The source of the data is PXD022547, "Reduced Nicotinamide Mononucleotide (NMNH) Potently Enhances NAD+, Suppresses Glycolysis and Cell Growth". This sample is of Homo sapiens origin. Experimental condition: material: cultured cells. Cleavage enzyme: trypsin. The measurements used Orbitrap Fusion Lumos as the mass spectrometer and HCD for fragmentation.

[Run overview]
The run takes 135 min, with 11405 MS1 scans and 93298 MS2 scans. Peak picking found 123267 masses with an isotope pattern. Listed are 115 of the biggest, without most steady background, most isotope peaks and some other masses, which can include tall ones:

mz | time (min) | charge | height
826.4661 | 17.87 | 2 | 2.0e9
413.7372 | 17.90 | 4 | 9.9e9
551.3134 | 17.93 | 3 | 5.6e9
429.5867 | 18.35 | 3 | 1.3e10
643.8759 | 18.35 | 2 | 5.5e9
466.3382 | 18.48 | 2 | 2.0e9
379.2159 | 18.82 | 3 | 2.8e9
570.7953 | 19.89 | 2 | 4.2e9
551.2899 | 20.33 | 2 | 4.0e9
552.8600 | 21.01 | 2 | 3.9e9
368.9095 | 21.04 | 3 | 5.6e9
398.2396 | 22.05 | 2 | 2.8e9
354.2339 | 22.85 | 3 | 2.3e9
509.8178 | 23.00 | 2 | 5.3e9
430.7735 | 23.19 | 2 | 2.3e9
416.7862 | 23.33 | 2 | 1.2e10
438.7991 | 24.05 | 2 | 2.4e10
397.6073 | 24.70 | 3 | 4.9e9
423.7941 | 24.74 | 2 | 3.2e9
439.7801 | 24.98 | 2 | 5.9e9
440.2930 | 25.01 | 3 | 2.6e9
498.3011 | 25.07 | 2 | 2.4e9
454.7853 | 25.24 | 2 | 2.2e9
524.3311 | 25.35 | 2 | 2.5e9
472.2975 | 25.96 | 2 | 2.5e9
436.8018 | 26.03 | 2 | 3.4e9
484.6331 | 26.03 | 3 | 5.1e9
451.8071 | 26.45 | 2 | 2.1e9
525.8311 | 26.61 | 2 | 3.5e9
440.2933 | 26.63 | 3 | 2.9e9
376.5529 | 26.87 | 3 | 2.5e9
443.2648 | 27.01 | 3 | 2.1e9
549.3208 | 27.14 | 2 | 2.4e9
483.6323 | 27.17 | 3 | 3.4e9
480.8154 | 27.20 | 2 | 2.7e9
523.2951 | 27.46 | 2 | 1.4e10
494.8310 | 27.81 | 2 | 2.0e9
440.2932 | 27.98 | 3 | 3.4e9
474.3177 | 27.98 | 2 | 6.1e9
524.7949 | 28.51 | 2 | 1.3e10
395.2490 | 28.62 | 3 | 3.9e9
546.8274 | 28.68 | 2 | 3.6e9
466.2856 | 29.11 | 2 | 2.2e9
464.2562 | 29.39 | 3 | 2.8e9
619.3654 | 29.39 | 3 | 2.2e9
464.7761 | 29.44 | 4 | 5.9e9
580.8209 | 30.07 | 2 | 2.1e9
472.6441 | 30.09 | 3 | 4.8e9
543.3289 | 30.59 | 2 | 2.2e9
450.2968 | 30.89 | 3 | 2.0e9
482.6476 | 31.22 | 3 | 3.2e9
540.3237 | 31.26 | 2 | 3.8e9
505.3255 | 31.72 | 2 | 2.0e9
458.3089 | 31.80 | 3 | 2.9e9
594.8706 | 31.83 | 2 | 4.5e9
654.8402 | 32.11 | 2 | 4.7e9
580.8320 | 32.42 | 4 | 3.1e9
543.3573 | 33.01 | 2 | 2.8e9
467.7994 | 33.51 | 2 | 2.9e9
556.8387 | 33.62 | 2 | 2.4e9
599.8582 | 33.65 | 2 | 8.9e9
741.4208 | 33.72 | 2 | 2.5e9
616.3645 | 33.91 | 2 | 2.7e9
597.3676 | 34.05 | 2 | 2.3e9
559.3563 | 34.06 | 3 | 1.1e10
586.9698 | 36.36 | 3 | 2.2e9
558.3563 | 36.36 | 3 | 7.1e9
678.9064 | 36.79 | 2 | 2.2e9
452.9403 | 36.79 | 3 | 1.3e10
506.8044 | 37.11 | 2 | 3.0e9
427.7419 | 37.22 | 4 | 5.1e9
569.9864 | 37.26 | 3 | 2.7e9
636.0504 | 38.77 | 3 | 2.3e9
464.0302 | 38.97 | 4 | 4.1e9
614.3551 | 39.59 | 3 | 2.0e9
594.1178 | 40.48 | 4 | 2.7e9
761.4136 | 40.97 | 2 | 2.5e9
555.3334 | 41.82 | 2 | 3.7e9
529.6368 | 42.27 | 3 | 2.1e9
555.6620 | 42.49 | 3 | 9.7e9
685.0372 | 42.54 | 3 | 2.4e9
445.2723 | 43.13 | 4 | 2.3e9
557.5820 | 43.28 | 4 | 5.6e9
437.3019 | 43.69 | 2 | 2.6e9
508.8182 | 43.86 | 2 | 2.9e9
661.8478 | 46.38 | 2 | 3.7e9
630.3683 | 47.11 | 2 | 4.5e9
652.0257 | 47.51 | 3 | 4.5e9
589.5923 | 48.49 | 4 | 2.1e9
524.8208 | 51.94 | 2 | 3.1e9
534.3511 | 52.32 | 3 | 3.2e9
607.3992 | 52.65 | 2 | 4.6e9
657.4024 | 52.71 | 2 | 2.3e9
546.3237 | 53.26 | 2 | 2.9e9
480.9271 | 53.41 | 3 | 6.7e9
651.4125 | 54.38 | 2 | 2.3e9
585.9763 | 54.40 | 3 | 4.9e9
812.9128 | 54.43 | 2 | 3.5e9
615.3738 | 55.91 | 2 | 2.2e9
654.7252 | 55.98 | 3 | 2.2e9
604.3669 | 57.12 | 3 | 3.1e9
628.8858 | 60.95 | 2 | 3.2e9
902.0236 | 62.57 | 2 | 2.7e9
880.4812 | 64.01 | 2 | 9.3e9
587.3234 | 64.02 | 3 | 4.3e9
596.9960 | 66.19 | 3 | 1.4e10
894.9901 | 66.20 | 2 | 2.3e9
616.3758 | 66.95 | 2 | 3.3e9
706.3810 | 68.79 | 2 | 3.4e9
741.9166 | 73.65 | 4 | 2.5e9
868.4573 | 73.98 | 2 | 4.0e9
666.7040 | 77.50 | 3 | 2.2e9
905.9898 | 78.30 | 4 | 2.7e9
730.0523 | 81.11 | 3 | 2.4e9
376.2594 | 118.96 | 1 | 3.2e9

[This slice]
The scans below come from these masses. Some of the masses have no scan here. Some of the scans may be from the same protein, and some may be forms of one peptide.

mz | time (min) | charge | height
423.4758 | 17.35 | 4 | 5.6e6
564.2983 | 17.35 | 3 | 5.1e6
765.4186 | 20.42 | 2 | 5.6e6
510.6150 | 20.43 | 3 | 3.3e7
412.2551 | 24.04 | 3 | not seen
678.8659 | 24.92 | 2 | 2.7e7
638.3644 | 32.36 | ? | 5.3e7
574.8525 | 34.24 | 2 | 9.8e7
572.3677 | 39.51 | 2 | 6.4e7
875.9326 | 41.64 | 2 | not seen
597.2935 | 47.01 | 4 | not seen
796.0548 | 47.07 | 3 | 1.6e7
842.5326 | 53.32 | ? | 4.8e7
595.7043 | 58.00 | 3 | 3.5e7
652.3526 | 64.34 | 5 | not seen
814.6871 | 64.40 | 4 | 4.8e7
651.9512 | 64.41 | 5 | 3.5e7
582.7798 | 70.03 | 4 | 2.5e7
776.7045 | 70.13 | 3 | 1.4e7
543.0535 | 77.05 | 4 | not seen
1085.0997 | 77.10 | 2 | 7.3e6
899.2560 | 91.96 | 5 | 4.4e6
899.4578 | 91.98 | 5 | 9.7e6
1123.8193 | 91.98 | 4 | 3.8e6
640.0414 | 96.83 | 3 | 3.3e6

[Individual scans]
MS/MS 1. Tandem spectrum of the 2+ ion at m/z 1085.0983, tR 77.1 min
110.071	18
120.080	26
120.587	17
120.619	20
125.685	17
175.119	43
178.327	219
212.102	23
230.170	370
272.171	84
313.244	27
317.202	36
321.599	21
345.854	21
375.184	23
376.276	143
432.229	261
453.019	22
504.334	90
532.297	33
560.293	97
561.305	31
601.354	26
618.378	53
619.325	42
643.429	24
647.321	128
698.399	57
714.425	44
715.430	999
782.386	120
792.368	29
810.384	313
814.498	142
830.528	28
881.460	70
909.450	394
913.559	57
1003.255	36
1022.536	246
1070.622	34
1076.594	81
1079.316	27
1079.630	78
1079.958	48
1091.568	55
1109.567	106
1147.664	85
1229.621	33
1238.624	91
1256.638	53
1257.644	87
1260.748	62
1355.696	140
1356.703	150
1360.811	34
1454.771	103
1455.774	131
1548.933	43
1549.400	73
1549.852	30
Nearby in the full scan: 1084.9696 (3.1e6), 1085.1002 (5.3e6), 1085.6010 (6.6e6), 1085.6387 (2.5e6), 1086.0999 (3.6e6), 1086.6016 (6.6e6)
Interpreted peaks:
120.080 imm F
212.102 int(PN)
230.170 tag ion
317.202 b1
376.276 y1
432.229 b2
504.334 y2
532.297 a3
560.293 b3
601.354 y3-NH3
618.378 y3
619.325 a4
647.321 b4
698.399 y4-NH3
715.430 y4
782.386 a5
792.368 b5-H2O
810.384 b5
814.498 y5
881.460 a6
909.450 b6
913.559 y6
1022.536 b7
1076.594 parent-NH3++
1109.567 b8
1147.664 y8
1238.624 b9-H2O
1256.638 b9
1260.748 y9
1355.696 b10
1356.703 b10 13C
1454.771 b11
1455.774 b11 13C
Best hit: [TMT6plex]-SDQSYVISFVVPNQK[TMT6plex] (99%)
Source protein: Long-chain-fatty-acid--CoA ligase 4 (ACSL4, O60488)

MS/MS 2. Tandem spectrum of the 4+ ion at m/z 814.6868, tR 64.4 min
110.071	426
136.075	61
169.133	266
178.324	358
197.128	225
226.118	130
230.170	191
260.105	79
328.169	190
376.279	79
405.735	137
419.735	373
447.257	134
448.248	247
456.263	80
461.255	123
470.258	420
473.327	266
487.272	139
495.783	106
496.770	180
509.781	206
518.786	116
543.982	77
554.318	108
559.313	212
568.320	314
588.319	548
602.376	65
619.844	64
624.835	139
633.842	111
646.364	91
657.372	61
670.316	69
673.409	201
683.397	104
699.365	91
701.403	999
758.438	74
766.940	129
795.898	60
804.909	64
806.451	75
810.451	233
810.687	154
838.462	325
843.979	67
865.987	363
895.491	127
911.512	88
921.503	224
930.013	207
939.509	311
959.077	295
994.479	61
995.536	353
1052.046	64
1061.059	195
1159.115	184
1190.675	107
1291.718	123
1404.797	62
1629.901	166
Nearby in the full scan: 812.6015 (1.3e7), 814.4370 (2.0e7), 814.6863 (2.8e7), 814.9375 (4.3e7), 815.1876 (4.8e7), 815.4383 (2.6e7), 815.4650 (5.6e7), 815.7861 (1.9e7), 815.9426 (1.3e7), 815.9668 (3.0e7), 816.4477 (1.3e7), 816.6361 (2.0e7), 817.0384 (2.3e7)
Interpreted peaks:
110.071 imm H
169.133 int(PV-CO)
197.128 int(PV)
226.118 int(PQ)
230.170 tag ion
260.105 int(MQ)
328.169 int(PVM)
376.279 y1
419.735 b5++
461.255 b6-H2O++
470.258 b6++
473.327 y2
487.272 b2
509.781 b7-H2O++
518.786 b7++
543.982 y12+++
559.313 b8-H2O++
568.320 b8++
588.319 b3
602.376 y3
624.835 b9-H2O++
633.842 b9++
646.364 y9++
673.409 a4
683.397 b4-H2O
699.365 b10++
701.403 b4
766.940 y11++
804.909 b12-H2O++
806.451 y12-H2O++
838.462 b5
865.987 y13++
911.512 a6
921.503 b6-H2O
930.013 y14++
939.509 b6
995.536 y15++
1052.046 y16-H2O++
1061.059 y16++
1159.115 y18++
1190.675 y8
1291.718 y9
1404.797 y10
1629.901 y12
Best hit: [TMT6plex]-EQTLHTPVMMQTPQLTSTIMREPK[TMT6plex] (99%)
Source protein: Cohesin subunit SA-2 (STAG2, Q8N3U4)

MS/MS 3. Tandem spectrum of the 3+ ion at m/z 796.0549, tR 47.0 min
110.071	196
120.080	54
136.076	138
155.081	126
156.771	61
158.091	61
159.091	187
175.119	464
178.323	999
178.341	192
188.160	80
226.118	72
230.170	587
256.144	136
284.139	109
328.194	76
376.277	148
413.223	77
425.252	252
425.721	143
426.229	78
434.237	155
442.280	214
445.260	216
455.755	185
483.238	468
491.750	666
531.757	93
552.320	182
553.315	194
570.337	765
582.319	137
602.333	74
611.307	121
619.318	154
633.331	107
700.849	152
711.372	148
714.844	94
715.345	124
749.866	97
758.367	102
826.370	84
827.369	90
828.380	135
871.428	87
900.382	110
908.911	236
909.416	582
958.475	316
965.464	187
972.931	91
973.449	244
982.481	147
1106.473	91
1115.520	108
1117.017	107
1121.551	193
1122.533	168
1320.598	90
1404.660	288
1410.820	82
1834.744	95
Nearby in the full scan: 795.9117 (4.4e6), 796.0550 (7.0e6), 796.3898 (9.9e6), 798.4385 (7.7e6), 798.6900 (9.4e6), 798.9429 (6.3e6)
Interpreted peaks:
110.071 imm H
136.076 imm Y
155.081 int(PG)
158.091 y1-NH3
159.091 imm W
175.119 y1
226.118 int(QP)
230.170 tag ion
256.144 int(PW-CO)
284.139 int(PW)
328.194 y3-NH3
425.252 y4-NH3
425.721 b5-NH3++
434.237 b5++
442.280 y4
445.260 b2
483.238 b6-NH3++
491.750 b6++
531.757 b7-NH3++
553.315 y5-NH3
570.337 y5
582.319 b3
711.372 b4
714.844 b9++
715.345 b9++ 13C
758.367 b10++
871.428 y7
908.911 b12++
958.475 y8
965.464 b6-NH3
972.931 b13++
982.481 b6
1121.551 y9
1404.660 y11
Best hit: [TMT6plex]-SQHERDPWYSWDQPGLR (99%)
Source protein: NADH dehydrogenase [ubiquinone] 1 beta subcomplex subunit 8, mitochondrial (NDUFB8, O95169)

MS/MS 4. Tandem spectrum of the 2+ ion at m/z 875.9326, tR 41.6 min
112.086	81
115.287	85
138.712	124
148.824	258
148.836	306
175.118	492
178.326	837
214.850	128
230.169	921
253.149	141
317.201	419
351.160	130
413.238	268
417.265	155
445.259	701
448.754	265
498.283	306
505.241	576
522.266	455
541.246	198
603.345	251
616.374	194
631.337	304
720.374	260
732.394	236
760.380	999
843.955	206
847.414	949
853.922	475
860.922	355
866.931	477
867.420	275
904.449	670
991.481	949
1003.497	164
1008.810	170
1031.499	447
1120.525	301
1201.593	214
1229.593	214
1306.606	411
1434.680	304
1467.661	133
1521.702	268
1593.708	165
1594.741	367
Interpreted peaks:
112.086 imm R-NH3
175.118 y1
230.169 tag ion
317.201 b1
417.265 a2
445.259 b2
505.241 y4-NH3
522.266 y4
603.345 a3
631.337 b3
720.374 y6
760.380 b4
847.414 b5
866.931 parent-H2O++
867.420 parent-NH3++
904.449 y8
991.481 y9
1003.497 a7
1031.499 b7
1120.525 y10
1229.593 b9
1306.606 y11
Best hit: [TMT6plex]-SQWESPSPTPSYR (99%)
Source protein: Pre-mRNA-splicing factor ATP-dependent RNA helicase PRP16 (DHX38, Q92620)

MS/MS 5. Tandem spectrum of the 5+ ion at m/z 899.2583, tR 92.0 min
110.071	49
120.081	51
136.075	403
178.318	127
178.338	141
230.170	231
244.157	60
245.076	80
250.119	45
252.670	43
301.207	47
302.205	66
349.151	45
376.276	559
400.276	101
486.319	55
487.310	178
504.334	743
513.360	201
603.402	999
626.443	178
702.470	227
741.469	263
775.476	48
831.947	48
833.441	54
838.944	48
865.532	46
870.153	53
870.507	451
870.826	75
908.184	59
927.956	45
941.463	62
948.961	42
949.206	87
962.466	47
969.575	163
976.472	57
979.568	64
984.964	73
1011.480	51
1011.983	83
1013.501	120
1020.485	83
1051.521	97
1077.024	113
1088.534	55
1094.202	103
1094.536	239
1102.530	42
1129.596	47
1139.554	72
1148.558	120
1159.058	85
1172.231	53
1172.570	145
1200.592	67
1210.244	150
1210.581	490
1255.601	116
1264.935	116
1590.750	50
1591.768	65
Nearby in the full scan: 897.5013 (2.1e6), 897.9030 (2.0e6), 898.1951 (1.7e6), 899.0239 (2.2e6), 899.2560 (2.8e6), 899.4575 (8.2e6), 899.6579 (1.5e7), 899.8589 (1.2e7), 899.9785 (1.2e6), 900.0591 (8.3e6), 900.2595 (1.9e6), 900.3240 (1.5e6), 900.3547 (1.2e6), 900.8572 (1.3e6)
Interpreted peaks:
110.071 imm H
136.075 imm Y
230.170 tag ion
244.157 y2-NH3++
245.076 int(DE)
252.670 y2++
301.207 b1
302.205 y3++
349.151 int(YAN)
376.276 y1
400.276 b2
486.319 y2-H2O
487.310 y2-NH3
504.334 y2
513.360 b3
603.402 y3
626.443 b4
702.470 y4
741.469 b5
865.532 y5
870.507 b6
941.463 b15++
969.575 b7
979.568 y6
984.964 b16++
1011.480 b17-H2O++
1011.983 b17-NH3++
1020.485 b17++
1077.024 b18++
1129.596 b8
1590.750 b12
Best hit: [TMT6plex]-AVLIDEVC[Carbamidomethyl]TMNDGPHSALYTMMK[TMT6plex]DQYANYVVQK[TMT6plex] (99%)
Source protein: Pumilio homolog 1 (PUM1, Q14671)

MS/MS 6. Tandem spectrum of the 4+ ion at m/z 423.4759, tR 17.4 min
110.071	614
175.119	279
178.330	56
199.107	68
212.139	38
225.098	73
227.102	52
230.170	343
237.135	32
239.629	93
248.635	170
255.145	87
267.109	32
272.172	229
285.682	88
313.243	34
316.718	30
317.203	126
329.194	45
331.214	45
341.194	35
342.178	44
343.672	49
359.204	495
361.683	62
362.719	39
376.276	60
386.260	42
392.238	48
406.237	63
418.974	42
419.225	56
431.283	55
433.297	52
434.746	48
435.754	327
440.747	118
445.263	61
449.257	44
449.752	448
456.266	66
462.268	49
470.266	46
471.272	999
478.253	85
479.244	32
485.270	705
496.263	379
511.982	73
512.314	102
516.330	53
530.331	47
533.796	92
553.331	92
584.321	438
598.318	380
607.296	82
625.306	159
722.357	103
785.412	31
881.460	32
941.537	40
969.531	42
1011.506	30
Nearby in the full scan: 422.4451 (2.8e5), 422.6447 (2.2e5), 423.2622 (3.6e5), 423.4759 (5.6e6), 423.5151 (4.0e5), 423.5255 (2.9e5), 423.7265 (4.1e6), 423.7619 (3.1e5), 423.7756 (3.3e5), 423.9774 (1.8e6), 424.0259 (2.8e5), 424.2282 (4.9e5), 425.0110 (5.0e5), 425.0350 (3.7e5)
Interpreted peaks:
110.071 imm H
175.119 y1
199.107 int(PE-CO)
225.098 int(HS)
227.102 int(PE)
230.170 tag ion
239.629 y4-H2O++
248.635 y4++
255.145 y2-NH3
267.109 int(EH)
272.172 y2
285.682 b3++
317.203 b1
341.194 y3-H2O
342.178 y3-NH3
359.204 y3
361.683 y6++
362.719 b5++
386.260 a2
406.237 b6++
418.974 parent-H2O++++
419.225 parent-H2O++++ 13C
440.747 b7-H2O++
449.752 b7++
478.253 y4-H2O
485.270 b8++
496.263 y4
533.796 b9++
553.331 b3-NH3
598.318 b10++
607.296 y5-H2O
625.306 y5
722.357 y6
881.460 b7-NH3
941.537 a8
969.531 b8
Best hit: [TMT6plex]-SPRPGSSAPEHSPR (99%)
Source protein: Serine/threonine-protein kinase ULK1 (ULK1, O75385)

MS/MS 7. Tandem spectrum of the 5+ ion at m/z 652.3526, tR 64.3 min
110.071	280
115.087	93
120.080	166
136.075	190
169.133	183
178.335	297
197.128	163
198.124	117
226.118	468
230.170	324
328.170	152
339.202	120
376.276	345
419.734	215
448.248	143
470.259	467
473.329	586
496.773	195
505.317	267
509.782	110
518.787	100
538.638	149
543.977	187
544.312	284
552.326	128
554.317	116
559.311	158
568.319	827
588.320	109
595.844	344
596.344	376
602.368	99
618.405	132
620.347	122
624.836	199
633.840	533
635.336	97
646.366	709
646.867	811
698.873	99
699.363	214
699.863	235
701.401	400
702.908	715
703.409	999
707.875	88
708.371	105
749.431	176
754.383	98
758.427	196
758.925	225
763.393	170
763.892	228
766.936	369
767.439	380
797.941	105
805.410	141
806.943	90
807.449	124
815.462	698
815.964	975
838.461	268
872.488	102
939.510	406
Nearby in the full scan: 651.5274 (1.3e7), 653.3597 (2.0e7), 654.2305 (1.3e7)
Interpreted peaks:
110.071 imm H
169.133 int(PV-CO)
197.128 int(PV)
198.124 int(PQ-CO)
226.118 int(PQ)
230.170 tag ion
328.170 int(PVM)
339.202 int(PQL)
376.276 y1
419.734 b5++
470.259 b6++
473.329 y2
509.782 b7-H2O++
518.787 b7++
543.977 y12+++
544.312 y12+++ 13C
552.326 y7++
559.311 b8-H2O++
568.319 b8++
588.320 b3
595.844 y8++
596.344 y8++ 13C
602.368 y3
620.347 y14+++
624.836 b9-H2O++
633.840 b9++
646.366 y9++
646.867 y9++ 13C
699.363 b10++
699.863 b10++ 13C
701.401 b4
702.908 y10++
703.409 y10++ 13C
754.383 b11-H2O++
758.427 y11-NH3++
758.925 y11-NH3++ 13C
763.393 b11++
763.892 b11++ 13C
766.936 y11++
767.439 y11++ 13C
806.943 y12-NH3++
807.449 y12-NH3++ 13C
815.462 y12++
815.964 y12++ 13C
838.461 b5
872.488 y5-NH3
939.510 b6
Best hit: [TMT6plex]-EQTLHTPVMMQTPQLTSTIMREPK[TMT6plex] at M+2 (99%)
Source protein: Cohesin subunit SA-2 (STAG2, Q8N3U4)

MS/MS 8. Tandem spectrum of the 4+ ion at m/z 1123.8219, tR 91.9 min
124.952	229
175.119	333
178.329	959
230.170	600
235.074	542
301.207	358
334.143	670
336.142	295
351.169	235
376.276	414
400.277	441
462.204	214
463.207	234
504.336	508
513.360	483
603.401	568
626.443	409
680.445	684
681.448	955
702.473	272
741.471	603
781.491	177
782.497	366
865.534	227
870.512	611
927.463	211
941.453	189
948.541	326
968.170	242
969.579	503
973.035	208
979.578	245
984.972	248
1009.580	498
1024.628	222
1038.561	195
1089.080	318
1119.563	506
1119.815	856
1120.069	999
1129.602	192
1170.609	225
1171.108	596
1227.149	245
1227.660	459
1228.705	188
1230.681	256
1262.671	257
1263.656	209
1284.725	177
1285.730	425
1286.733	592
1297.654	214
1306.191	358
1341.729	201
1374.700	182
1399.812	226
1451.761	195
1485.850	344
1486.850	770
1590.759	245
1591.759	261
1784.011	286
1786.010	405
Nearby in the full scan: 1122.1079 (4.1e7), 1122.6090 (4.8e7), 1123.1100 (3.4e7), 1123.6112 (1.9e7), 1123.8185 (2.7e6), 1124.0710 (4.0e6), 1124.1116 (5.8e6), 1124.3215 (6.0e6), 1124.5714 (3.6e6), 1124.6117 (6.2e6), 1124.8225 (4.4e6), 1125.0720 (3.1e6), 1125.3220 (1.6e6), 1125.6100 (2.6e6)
The same neutral mass as scan 5, in a different charge state and at about the same time. The peaks in common include that scan's b15++, b16++, y1, y2, y3, y4, y5 and y6.
Interpreted peaks:
230.170 tag ion
301.207 b1
376.276 y1
400.277 b2
504.336 y2
513.360 b3
603.401 y3
626.443 b4
702.473 y4
741.471 b5
865.534 y5
870.512 b6
941.453 b15++
968.170 y21+++
969.579 b7
973.035 y12++
979.578 y6
984.972 b16++
1038.561 y13++
1089.080 y14++
1119.563 parent-NH3++++
1119.815 parent-NH3++++ 13C
1120.069 parent-NH3++++ 13C2
1129.602 b8
1170.609 y15++
1171.108 y15++ 13C
1227.149 y16++
1227.660 y16++ 13C
1262.671 y17++
1306.191 y18++
1341.729 y9
1374.700 y19++
1451.761 y21++
1590.759 b12
1591.759 b12 13C
Best hit: [TMT6plex]-AVLIDEVC[Carbamidomethyl]TMNDGPHSALYTMMK[TMT6plex]DQYANYVVQK[TMT6plex] (99%)
Source protein: Pumilio homolog 1 (PUM1, Q14671)

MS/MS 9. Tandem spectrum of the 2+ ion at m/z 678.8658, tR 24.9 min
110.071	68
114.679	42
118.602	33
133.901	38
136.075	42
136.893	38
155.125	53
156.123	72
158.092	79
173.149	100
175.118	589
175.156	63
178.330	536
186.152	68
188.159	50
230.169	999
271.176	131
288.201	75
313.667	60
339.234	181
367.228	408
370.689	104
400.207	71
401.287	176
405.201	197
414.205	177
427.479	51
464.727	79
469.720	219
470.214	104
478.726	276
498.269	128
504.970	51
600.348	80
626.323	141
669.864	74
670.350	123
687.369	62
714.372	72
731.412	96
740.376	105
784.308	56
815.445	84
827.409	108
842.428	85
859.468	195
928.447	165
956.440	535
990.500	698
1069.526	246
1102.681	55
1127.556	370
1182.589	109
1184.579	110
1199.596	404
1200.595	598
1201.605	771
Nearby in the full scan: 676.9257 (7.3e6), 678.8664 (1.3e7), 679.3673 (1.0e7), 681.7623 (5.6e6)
Interpreted peaks:
110.071 imm H
158.092 y1-NH3
175.118 y1
230.169 tag ion
271.176 y2-NH3
288.201 y2
339.234 a1
367.228 b1
370.689 b4++
401.287 y3
405.201 b5-H2O++
414.205 b5++
469.720 b6-H2O++
470.214 b6-NH3++
478.726 b6++
498.269 b2
626.323 b3
669.864 parent-H2O++
670.350 parent-NH3++
714.372 y6-NH3
731.412 y6
740.376 b4
827.409 b5
842.428 y7-NH3
859.468 y7
928.447 a6
956.440 b6
990.500 y8
1069.526 b7
Best hit: [TMT6plex]-HMQNSEIIR (99%)
Source protein: Cohesin subunit SA-2 (STAG2, Q8N3U4)

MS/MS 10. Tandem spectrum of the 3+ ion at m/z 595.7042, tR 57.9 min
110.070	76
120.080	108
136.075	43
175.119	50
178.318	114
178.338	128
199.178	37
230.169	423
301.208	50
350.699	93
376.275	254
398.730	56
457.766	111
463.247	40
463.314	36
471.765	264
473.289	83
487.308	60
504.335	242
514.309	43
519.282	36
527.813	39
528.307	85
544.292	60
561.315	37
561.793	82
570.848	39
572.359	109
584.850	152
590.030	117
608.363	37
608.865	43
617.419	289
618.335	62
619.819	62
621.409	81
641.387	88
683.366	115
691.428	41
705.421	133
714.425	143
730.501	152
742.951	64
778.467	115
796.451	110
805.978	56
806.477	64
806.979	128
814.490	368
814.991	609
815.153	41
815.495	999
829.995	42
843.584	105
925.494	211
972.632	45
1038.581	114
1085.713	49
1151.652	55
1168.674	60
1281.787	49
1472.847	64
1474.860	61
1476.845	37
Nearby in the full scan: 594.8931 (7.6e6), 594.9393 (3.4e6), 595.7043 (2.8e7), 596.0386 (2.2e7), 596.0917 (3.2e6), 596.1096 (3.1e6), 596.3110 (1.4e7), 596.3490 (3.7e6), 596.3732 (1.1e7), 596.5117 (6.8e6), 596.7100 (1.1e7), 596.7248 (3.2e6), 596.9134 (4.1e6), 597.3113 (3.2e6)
Interpreted peaks:
230.169 tag ion
301.208 b1
350.699 b4++
376.275 y1
398.730 b5-NH3++
463.247 b6-NH3++
471.765 b6++
487.308 y2-NH3
504.335 y2
528.307 b7++
544.292 b3
584.850 b8++
590.030 parent-NH3+++
617.419 y3
621.409 y8++
641.387 b9++
683.366 b4-NH3
705.421 b10++
730.501 y4
742.951 y10++
796.451 b5-NH3
843.584 y5
925.494 b6-NH3
972.632 y6
1038.581 b7-NH3
1085.713 y7
1151.652 b8-NH3
1168.674 b8
1281.787 b9
Best hit: [TMT6plex]-ANERLELLLQK[TMT6plex] (99%)
Source protein: Cohesin subunit SA-2 (STAG2, Q8N3U4) (or a close relative)

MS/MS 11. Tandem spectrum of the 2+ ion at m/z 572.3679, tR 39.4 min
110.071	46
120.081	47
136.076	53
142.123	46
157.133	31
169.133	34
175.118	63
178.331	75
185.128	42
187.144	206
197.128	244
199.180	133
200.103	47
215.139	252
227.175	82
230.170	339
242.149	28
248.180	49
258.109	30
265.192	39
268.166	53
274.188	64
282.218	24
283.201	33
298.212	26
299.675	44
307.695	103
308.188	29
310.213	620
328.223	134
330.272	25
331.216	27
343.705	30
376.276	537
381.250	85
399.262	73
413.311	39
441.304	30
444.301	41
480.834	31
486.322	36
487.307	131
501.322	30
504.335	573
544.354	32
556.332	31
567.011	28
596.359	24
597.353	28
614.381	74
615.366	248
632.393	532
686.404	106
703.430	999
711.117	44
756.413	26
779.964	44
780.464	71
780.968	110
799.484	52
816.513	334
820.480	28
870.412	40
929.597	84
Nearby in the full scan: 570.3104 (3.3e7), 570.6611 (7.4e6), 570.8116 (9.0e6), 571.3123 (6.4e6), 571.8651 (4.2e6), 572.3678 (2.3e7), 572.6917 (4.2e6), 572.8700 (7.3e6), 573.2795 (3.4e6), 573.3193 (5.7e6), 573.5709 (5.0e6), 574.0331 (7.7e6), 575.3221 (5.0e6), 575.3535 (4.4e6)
Interpreted peaks:
157.133 int(LA-CO)
185.128 int(LA)
187.144 a2
197.128 b2-H2O
199.180 int(LL-CO)
200.103 int(AQ)
215.139 b2
227.175 int(LL)
230.170 tag ion
298.212 int(LLA)
310.213 b3-H2O
328.223 b3
343.705 y4-NH3++
376.276 y1
399.262 int(TLLA)
413.311 a4
441.304 b4
486.322 y2-H2O
487.307 y2-NH3
504.335 y2
614.381 y3-H2O
615.366 y3-NH3
632.393 y3
686.404 y4-NH3
703.430 y4
799.484 y5-NH3
816.513 y5
929.597 y6
Best hit: LTLLAQQK[TMT6plex] (99%)
Source protein: Long-chain-fatty-acid--CoA ligase 4 (ACSL4, O60488)

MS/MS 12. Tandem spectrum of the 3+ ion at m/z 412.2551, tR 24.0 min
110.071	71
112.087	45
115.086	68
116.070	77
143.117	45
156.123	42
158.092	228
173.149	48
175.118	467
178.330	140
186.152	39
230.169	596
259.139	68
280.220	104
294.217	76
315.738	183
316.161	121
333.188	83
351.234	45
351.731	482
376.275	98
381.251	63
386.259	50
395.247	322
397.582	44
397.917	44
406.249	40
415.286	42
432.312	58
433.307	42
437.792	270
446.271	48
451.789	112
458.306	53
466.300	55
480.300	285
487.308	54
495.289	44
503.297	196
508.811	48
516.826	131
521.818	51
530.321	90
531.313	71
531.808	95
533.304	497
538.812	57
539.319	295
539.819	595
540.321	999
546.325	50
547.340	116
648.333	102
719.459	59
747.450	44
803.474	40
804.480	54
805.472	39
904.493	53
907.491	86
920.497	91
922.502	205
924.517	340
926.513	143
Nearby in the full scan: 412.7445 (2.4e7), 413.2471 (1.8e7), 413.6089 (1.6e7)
Interpreted peaks:
112.087 imm R-NH3
158.092 y1-NH3
175.118 y1
230.169 tag ion
259.139 y2-NH3
294.217 b1++
316.161 y3-NH3
333.188 y3
351.731 b2++
395.247 b3++
406.249 parent-H2O+++
446.271 y4
451.789 b4++
480.300 b5++
521.818 b6-H2O++
533.304 y5
648.333 y6
Best hit: [TMT6plex]-K[TMT6plex]DSLGTR (99%)
Source protein: Long-chain-fatty-acid--CoA ligase 4 (ACSL4, O60488)

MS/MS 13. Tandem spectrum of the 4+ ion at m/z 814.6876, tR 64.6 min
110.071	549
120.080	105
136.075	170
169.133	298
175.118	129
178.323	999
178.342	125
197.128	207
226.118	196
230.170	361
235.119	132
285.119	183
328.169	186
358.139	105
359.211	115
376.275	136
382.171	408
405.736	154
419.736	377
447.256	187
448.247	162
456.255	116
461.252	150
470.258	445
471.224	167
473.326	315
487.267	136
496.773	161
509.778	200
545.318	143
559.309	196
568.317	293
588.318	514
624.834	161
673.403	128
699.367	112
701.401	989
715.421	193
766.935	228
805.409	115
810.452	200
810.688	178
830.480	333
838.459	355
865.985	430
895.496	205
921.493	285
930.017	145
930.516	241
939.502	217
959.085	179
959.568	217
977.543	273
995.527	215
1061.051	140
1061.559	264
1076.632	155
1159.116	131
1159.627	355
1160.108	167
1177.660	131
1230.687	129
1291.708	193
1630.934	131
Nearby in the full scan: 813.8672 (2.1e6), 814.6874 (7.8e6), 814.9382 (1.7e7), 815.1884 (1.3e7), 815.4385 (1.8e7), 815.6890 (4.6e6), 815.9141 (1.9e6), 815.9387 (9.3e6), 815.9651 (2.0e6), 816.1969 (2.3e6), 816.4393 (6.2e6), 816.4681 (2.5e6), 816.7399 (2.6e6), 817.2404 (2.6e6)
The same precursor as scan 2 and at about the same time. The peaks in common include that scan's y2, y9, y11++, y13++, y14++, y15++, y16++ and y18++.
Interpreted peaks:
110.071 imm H
169.133 int(PV-CO)
197.128 int(PV)
226.118 int(PQ)
230.170 tag ion
328.169 int(PVM)
359.211 b1
376.275 y1
419.736 b5++
461.252 b6-H2O++
470.258 b6++
473.326 y2
487.267 b2
509.778 b7-H2O++
559.309 b8-H2O++
568.317 b8++
588.318 b3
624.834 b9-H2O++
673.403 a4
699.367 b10++
701.401 b4
766.935 y11++
805.409 b12-NH3++
838.459 b5
865.985 y13++
921.493 b6-H2O
930.017 y14++
930.516 y14++ 13C
939.502 b6
995.527 y15++
1061.051 y16++
1061.559 y16++ 13C
1159.116 y18++
1159.627 y18++ 13C
1291.708 y9
Best hit: [TMT6plex]-EQTLHTPVMMQTPQLTSTIMREPK[TMT6plex] (99%)
Source protein: Cohesin subunit SA-2 (STAG2, Q8N3U4)

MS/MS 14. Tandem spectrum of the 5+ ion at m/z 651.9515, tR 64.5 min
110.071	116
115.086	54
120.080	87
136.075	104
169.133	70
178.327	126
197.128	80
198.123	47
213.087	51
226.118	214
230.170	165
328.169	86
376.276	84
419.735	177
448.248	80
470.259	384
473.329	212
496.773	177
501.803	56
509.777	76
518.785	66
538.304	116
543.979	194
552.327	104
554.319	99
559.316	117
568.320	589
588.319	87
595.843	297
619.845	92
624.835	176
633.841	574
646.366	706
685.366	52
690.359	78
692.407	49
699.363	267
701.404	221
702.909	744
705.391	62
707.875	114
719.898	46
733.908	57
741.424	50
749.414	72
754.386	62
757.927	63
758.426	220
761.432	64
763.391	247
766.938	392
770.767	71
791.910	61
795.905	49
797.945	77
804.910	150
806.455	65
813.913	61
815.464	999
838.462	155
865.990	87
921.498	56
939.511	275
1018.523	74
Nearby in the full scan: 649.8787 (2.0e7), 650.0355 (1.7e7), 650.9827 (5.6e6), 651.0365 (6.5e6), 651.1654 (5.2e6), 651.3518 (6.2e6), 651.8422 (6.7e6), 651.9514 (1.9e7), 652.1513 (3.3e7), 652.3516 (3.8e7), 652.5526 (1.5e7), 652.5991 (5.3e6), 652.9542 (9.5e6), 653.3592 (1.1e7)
The same neutral mass as scan 13, in a different charge state and at about the same time. Recurring here: scan 13's b6, b6++, b8++, b10++, y1, y2, y11++ and y13++.
Interpreted peaks:
110.071 imm H
169.133 int(PV-CO)
197.128 int(PV)
198.123 int(PQ-CO)
226.118 int(PQ)
230.170 tag ion
328.169 int(PVM)
376.276 y1
419.735 b5++
470.259 b6++
473.329 y2
501.803 y6++
509.777 b7-H2O++
518.785 b7++
543.979 y12+++
552.327 y7++
559.316 b8-H2O++
568.320 b8++
588.319 b3
595.843 y8++
624.835 b9-H2O++
633.841 b9++
646.366 y9++
690.359 b10-H2O++
699.363 b10++
701.404 b4
702.909 y10++
754.386 b11-H2O++
757.927 y11-H2O++
758.426 y11-NH3++
763.391 b11++
766.938 y11++
804.910 b12-H2O++
806.455 y12-H2O++
813.913 b12++
815.464 y12++
838.462 b5
865.990 y13++
921.498 b6-H2O
939.511 b6
Best hit: [TMT6plex]-EQTLHTPVMMQTPQLTSTIMREPK[TMT6plex] (99%)
Source protein: Cohesin subunit SA-2 (STAG2, Q8N3U4)

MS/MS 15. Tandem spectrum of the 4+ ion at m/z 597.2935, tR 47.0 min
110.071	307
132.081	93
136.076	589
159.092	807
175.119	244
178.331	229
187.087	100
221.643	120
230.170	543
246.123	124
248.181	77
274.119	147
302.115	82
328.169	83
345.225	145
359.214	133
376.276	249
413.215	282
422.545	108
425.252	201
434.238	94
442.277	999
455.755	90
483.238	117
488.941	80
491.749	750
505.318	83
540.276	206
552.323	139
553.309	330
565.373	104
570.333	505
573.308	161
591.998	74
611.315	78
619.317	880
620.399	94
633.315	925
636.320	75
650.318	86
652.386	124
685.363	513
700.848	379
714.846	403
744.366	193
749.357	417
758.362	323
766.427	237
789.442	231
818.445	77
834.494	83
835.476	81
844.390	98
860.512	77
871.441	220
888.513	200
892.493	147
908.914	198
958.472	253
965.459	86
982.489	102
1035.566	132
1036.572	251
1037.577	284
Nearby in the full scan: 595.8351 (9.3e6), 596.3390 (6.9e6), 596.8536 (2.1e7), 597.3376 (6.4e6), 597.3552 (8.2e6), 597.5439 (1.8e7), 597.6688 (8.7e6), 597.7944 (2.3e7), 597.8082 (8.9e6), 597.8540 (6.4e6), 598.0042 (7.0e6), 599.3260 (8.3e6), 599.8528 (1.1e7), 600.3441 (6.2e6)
Same neutral mass as scan 3, in a different charge state and at about the same time. Recurring here: that scan's b9++, b10++, b12++, y1, y4, y5, y7 and y8.
Interpreted peaks:
110.071 imm H
136.076 imm Y
159.092 imm W
175.119 y1
221.643 y4++
230.170 tag ion
246.123 int(SW-CO)
274.119 int(SW)
302.115 int(WD)
328.169 b6+++
345.225 y3
422.545 b8+++
425.252 y4-NH3
434.238 b5++
442.277 y4
483.238 b6-NH3++
491.749 b6++
540.276 b7++
553.309 y5-NH3
570.333 y5
633.315 b8++
685.363 y6
714.846 b9++
749.357 b10-H2O++
758.362 b10++
871.441 y7
908.914 b12++
958.472 y8
965.459 b6-NH3
982.489 b6
Best hit: [TMT6plex]-SQHERDPWYSWDQPGLR (99%)
Source protein: NADH dehydrogenase [ubiquinone] 1 beta subcomplex subunit 8, mitochondrial (NDUFB8, O95169)
Apparently also in the isolation window: [TMT6plex]-IFQGNVHNFEK[TMT6plex] (3+, m/z 597.67): y1 376.276, y2 505.318, y3 652.386, y4 766.427, b5 789.442, b6 888.513

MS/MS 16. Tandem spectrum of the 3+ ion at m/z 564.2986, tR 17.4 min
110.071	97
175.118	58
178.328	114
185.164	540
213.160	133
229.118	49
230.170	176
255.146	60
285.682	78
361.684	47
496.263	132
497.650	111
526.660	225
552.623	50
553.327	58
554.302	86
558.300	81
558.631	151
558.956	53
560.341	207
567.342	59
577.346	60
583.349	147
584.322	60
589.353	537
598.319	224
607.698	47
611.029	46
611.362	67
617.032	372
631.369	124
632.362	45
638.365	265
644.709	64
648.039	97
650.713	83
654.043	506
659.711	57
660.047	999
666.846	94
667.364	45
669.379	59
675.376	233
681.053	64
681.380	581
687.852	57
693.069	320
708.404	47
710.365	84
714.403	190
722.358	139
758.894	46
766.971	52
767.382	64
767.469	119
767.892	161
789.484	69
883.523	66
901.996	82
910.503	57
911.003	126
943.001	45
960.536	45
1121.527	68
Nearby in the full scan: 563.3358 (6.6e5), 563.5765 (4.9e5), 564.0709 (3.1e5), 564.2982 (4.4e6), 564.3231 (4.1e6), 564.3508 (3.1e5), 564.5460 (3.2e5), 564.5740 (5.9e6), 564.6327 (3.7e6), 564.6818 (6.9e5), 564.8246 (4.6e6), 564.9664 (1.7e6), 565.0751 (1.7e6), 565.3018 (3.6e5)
The same neutral mass as scan 6, at another charge and at about the same time. Shared peaks include that scan's b3++, b10++, y1, y4, y6 and y6++.
Interpreted peaks:
110.071 imm H
175.118 y1
230.170 tag ion
255.146 y2-NH3
285.682 b3++
361.684 y6++
496.263 y4
553.327 b3-NH3
558.300 parent-H2O+++
558.631 parent-NH3+++
598.319 b10++
666.846 b11++
687.852 y13++
710.365 b12++
722.358 y6
758.894 b13++
1121.527 y11
Best hit: [TMT6plex]-SPRPGSSAPEHSPR (99%)
Source protein: Serine/threonine-protein kinase ULK1 (ULK1, O75385)

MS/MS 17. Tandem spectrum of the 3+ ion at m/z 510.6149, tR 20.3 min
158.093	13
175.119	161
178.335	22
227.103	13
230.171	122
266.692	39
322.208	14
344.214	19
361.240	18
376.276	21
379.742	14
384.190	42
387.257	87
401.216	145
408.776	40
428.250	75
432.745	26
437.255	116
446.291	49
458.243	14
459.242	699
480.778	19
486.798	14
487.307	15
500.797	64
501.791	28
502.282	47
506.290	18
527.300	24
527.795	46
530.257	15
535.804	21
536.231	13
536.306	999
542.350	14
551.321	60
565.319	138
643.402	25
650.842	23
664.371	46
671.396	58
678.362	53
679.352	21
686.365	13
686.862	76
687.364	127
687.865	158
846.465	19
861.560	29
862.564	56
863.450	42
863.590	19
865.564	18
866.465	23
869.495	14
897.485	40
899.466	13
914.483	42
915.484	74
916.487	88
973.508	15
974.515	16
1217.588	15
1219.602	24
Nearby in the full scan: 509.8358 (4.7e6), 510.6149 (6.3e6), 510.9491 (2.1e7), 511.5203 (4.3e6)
Interpreted peaks:
158.093 y1-NH3
175.119 y1
227.103 int(EP)
230.171 tag ion
344.214 b2
384.190 y3-NH3
401.216 y3
459.242 b3
487.307 int(K[TMT6plex]E)
500.797 b6++
527.300 y7-H2O++
527.795 y7-NH3++
530.257 y4
536.306 y7++
542.350 int(PSK[TMT6plex])
565.319 b7++
671.396 int(PSK[TMT6plex]E)
678.362 b9++
Best hit: [TMT6plex]-GGDPSK[TMT6plex]EPER (99%)
Source protein: NADH dehydrogenase [ubiquinone] 1 beta subcomplex subunit 8, mitochondrial (NDUFB8, O95169)

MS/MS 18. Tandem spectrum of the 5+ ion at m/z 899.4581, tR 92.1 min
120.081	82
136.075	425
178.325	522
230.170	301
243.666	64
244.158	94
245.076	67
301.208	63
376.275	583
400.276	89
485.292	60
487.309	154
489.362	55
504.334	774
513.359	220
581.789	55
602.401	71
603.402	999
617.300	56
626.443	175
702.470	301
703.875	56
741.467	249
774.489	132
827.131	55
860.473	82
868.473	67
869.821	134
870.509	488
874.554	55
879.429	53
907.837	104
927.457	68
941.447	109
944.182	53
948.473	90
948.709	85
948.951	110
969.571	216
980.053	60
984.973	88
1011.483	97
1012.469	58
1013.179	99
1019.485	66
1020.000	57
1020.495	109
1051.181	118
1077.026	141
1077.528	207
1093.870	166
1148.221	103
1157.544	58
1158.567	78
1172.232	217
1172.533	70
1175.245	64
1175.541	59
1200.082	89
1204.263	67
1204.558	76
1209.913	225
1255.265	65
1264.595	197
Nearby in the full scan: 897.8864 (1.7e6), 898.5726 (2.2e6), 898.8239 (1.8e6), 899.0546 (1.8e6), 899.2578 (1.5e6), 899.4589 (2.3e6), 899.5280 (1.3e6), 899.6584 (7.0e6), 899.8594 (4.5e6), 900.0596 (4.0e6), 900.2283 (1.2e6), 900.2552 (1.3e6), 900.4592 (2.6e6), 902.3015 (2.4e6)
Interpreted peaks:
136.075 imm Y
230.170 tag ion
244.158 y2-NH3++
245.076 int(DE)
301.208 b1
376.275 y1
400.276 b2
487.309 y2-NH3
504.334 y2
513.359 b3
603.402 y3
626.443 b4
702.470 y4
741.467 b5
870.509 b6
941.447 b15++
969.571 b7
984.973 b16++
1011.483 b17-H2O++
1020.495 b17++
1051.181 b24+++
1077.026 b18++
1077.528 b18++ 13C
1093.870 b25+++
1148.221 b26+++
1158.567 b19++
1175.245 y26+++
1200.082 b20-H2O++
1209.913 b28+++
Best hit: [TMT6plex]-AVLIDEVC[Carbamidomethyl]TMNDGPHSALYTMMK[TMT6plex]DQYANYVVQK[TMT6plex] at M+1 (98%)
Source protein: Pumilio homolog 1 (PUM1, Q14671)

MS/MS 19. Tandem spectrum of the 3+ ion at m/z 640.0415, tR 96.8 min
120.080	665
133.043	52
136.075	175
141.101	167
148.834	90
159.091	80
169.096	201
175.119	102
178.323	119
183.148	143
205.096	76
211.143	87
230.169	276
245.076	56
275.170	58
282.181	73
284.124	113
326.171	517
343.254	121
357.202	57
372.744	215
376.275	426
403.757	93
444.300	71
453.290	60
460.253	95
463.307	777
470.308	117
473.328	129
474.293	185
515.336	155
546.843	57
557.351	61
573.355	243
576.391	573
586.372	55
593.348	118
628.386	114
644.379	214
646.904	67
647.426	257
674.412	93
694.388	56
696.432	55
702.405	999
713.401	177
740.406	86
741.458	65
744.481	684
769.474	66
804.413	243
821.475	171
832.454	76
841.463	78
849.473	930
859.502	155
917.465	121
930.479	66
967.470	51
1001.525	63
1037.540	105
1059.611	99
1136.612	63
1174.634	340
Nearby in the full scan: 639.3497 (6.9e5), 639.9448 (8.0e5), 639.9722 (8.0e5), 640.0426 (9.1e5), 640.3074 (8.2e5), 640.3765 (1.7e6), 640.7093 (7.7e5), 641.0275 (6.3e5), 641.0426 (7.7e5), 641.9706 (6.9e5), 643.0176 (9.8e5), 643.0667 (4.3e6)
Interpreted peaks:
120.080 imm F
141.101 int(PA-CO)
169.096 int(PA)
183.148 int(PL-CO)
211.143 int(PL)
230.169 tag ion
282.181 int(PAL)
284.124 int(DPA)
326.171 int(PLD)
343.254 b1
372.744 y5++
376.275 y1
463.307 y2
474.293 b2
576.391 y3
647.426 y4
674.412 a4
702.405 b4
744.481 y5
821.475 a5
849.473 b5
859.502 y6
1059.611 b7
1174.634 b8
Best hit: [TMT6plex]-LMVEFPLDPALSK[TMT6plex] (99%)
Source protein: Pre-mRNA-splicing factor ATP-dependent RNA helicase PRP16 (DHX38, Q92620)

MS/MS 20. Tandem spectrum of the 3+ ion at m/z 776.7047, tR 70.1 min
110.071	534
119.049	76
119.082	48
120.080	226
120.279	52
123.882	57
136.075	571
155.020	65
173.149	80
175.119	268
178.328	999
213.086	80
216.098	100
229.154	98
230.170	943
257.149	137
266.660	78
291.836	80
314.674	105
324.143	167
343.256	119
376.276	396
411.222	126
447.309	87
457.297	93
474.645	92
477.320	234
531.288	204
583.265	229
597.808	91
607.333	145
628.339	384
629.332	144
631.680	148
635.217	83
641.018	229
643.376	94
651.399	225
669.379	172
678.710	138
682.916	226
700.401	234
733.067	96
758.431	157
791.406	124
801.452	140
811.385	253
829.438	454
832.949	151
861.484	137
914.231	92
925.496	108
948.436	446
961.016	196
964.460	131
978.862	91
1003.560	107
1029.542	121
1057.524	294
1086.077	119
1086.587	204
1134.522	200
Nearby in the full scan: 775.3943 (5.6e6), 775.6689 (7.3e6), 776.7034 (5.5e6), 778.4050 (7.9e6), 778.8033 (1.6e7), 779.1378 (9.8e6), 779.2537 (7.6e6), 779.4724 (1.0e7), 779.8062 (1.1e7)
Interpreted peaks:
110.071 imm H
136.075 imm Y
175.119 y1
230.170 tag ion
343.256 b1
457.297 b2
583.265 y4
597.808 b8++
643.376 b3
700.401 b4
811.385 y6
829.438 b5
948.436 y7
1029.542 a7
1057.524 b7
1134.522 y8
Best hit: [TMT6plex]-LNWGEPMHWHLDMYNR (99%)
Source protein: NADH dehydrogenase [ubiquinone] 1 beta subcomplex subunit 8, mitochondrial (NDUFB8, O95169)

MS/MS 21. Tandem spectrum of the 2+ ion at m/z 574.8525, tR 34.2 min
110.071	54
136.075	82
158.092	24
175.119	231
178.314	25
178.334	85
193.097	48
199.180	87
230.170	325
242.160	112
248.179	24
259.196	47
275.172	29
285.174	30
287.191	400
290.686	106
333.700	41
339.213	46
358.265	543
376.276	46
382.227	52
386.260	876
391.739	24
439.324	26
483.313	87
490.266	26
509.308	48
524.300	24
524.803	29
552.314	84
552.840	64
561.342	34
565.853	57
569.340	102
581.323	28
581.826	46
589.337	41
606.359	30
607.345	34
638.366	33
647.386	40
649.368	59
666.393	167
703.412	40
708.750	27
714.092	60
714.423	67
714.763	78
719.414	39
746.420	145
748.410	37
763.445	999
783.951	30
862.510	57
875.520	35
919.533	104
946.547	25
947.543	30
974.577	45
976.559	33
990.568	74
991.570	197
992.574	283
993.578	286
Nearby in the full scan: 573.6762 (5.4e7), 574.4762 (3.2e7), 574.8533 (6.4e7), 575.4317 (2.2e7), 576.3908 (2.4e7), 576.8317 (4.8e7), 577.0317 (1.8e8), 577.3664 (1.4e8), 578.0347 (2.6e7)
Interpreted peaks:
158.092 y1-NH3
175.119 y1
230.170 tag ion
259.196 a1
285.174 y5++
287.191 b1
333.700 y6++
358.265 a2
382.227 y7++
386.260 b2
483.313 b3
490.266 int(PPPPT)
552.314 y5-NH3
565.853 parent-H2O++
569.340 y5
589.337 int(PPPPTV)
649.368 y6-NH3
666.393 y6
746.420 y7-NH3
763.445 y7
862.510 y8
875.520 b7
Best hit: [TMT6plex]-GVPPPPTVR (99%)
Source protein: KH domain-containing, RNA-binding, signal transduction-associated protein 1 (KHDRBS1, Q07666)

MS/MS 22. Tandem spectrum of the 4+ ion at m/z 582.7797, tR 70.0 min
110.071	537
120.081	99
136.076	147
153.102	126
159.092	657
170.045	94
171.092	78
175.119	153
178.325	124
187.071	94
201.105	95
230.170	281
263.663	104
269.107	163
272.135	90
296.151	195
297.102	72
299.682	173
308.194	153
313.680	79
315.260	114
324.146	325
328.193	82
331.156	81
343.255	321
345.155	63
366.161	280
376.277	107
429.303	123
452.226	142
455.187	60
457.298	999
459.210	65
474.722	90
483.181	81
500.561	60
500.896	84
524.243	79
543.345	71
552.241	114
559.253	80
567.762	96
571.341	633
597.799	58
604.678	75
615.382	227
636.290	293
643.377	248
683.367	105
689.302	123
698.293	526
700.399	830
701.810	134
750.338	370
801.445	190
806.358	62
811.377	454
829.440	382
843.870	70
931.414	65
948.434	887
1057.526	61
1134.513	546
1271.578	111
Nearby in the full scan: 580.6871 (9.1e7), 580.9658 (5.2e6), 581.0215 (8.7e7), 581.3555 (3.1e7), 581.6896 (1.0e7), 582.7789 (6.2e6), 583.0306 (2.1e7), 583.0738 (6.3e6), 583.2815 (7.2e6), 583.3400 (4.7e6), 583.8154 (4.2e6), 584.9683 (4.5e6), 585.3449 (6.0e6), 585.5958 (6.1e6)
The same neutral mass as scan 20, in a different charge state and at about the same time. Recurring here: scan 20's b4, b5, b7, b8++, y1, y6, y7 and y8.
Interpreted peaks:
110.071 imm H
136.076 imm Y
159.092 imm W
175.119 y1
187.071 int(GE)
230.170 tag ion
269.107 int(MH)
272.135 y2-NH3
296.151 int(HW-CO)
315.260 a1
324.146 int(HW)
343.255 b1
366.161 int(PMH)
429.303 a2
452.226 y3
455.187 int(MHW)
457.298 b2
474.722 y7++
500.561 y11+++
500.896 y11+++ 13C
552.241 int(PMHW)
559.253 y8-NH3++
567.762 y8++
597.799 b8++
615.382 a3
636.290 y9++
643.377 b3
683.367 b4-NH3
689.302 int(PMHWH)
698.293 y5
700.399 b4
701.810 y10++
750.338 y11++
801.445 a5
811.377 y6
829.440 b5
931.414 y7-NH3
948.434 y7
1057.526 b7
1134.513 y8
1271.578 y9
Best hit: [TMT6plex]-LNWGEPMHWHLDMYNR (99%)
Source protein: NADH dehydrogenase [ubiquinone] 1 beta subcomplex subunit 8, mitochondrial (NDUFB8, O95169)

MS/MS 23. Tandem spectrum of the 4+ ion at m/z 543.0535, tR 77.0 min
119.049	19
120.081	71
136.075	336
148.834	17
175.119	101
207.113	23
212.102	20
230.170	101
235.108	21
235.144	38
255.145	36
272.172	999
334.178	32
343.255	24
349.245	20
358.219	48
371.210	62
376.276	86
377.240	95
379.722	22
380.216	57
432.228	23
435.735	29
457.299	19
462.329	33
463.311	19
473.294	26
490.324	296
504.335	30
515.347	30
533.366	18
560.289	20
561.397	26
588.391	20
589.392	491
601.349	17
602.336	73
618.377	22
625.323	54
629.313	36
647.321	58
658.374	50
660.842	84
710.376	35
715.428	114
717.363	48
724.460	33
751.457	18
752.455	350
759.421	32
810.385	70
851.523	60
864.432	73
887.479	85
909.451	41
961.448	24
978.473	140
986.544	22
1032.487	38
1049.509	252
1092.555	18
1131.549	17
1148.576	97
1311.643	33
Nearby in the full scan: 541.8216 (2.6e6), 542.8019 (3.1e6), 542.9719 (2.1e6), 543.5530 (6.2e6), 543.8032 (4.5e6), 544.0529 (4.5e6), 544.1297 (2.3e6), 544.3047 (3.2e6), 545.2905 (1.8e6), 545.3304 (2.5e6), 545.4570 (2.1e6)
Same neutral mass as scan 1, in a different charge state and at about the same time. The peaks in common include scan 1's b3, b4, b5, b6, y1, y2, y3 and y4.
Interpreted peaks:
120.081 imm F
136.075 imm Y
230.170 tag ion
358.219 y4++
376.276 y1
432.228 b2
504.335 y2
560.289 b3
601.349 y3-NH3
618.377 y3
629.313 b4-H2O
647.321 b4
715.428 y4
810.385 b5
909.451 b6
Best hit: [TMT6plex]-SDQSYVISFVVPNQK[TMT6plex] (99%)
Source protein: Long-chain-fatty-acid--CoA ligase 4 (ACSL4, O60488)

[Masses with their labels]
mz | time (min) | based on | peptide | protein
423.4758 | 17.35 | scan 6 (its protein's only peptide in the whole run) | [TMT6plex]-SPRPGSSAPEHSPR | ULK1 (rests on one peptide)
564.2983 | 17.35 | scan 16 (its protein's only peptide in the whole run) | [TMT6plex]-SPRPGSSAPEHSPR | ULK1 (rests on one peptide)
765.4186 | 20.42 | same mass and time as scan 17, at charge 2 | [TMT6plex]-GGDPSK[TMT6plex]EPER | NDUFB8
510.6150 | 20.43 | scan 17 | [TMT6plex]-GGDPSK[TMT6plex]EPER | NDUFB8
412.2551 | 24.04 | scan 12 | [TMT6plex]-K[TMT6plex]DSLGTR | ACSL4
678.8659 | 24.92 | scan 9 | [TMT6plex]-HMQNSEIIR | STAG2
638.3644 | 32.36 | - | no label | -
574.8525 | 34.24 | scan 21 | [TMT6plex]-GVPPPPTVR | KHDRBS1
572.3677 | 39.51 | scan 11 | LTLLAQQK[TMT6plex] | ACSL4
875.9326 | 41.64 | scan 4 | [TMT6plex]-SQWESPSPTPSYR | DHX38
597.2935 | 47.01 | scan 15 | [TMT6plex]-SQHERDPWYSWDQPGLR | NDUFB8
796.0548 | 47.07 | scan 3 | [TMT6plex]-SQHERDPWYSWDQPGLR | NDUFB8
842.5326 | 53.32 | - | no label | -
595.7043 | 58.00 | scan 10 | [TMT6plex]-ANERLELLLQK[TMT6plex] | STAG2 (or a close relative)
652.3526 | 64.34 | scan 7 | [TMT6plex]-EQTLHTPVMMQTPQLTSTIMREPK[TMT6plex] at M+2 | STAG2
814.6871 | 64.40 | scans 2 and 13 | [TMT6plex]-EQTLHTPVMMQTPQLTSTIMREPK[TMT6plex] | STAG2
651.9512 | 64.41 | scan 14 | [TMT6plex]-EQTLHTPVMMQTPQLTSTIMREPK[TMT6plex] | STAG2
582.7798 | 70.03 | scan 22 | [TMT6plex]-LNWGEPMHWHLDMYNR | NDUFB8
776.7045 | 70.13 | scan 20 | [TMT6plex]-LNWGEPMHWHLDMYNR | NDUFB8
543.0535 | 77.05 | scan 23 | [TMT6plex]-SDQSYVISFVVPNQK[TMT6plex] | ACSL4
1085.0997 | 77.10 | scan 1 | [TMT6plex]-SDQSYVISFVVPNQK[TMT6plex] | ACSL4
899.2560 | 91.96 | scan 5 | [TMT6plex]-AVLIDEVC[Carbamidomethyl]TMNDGPHSALYTMMK[TMT6plex]DQYANYVVQK[TMT6plex] | PUM1
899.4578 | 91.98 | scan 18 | [TMT6plex]-AVLIDEVC[Carbamidomethyl]TMNDGPHSALYTMMK[TMT6plex]DQYANYVVQK[TMT6plex] at M+1 | PUM1
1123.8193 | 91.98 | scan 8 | [TMT6plex]-AVLIDEVC[Carbamidomethyl]TMNDGPHSALYTMMK[TMT6plex]DQYANYVVQK[TMT6plex] | PUM1
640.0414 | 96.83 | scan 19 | [TMT6plex]-LMVEFPLDPALSK[TMT6plex] | DHX38

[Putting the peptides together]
- Scans 1, 11, 12 and 23: 3 peptides of Long-chain-fatty-acid--CoA ligase 4 (ACSL4, O60488). These scans cover residues 93-99, 607-621 and 623-630 of its 711 residues.
- Scans 2, 7, 9, 10, 13 and 14: 3 peptides of Cohesin subunit SA-2 (STAG2, Q8N3U4). These scans cover residues 138-146, 260-270 and 1107-1130 of its 1231 residues. 1 of the peptides could also come from a close relative.
- Scans 3, 15, 17, 20 and 22: 3 peptides of NADH dehydrogenase [ubiquinone] 1 beta subcomplex subunit 8, mitochondrial (NDUFB8, O95169). These scans cover residues 82-114 and 171-180 of its 186 residues.
- Scans 4 and 19: 2 peptides of Pre-mRNA-splicing factor ATP-dependent RNA helicase PRP16 (DHX38, Q92620). These scans cover residues 228-240 and 945-957 of its 1227 residues.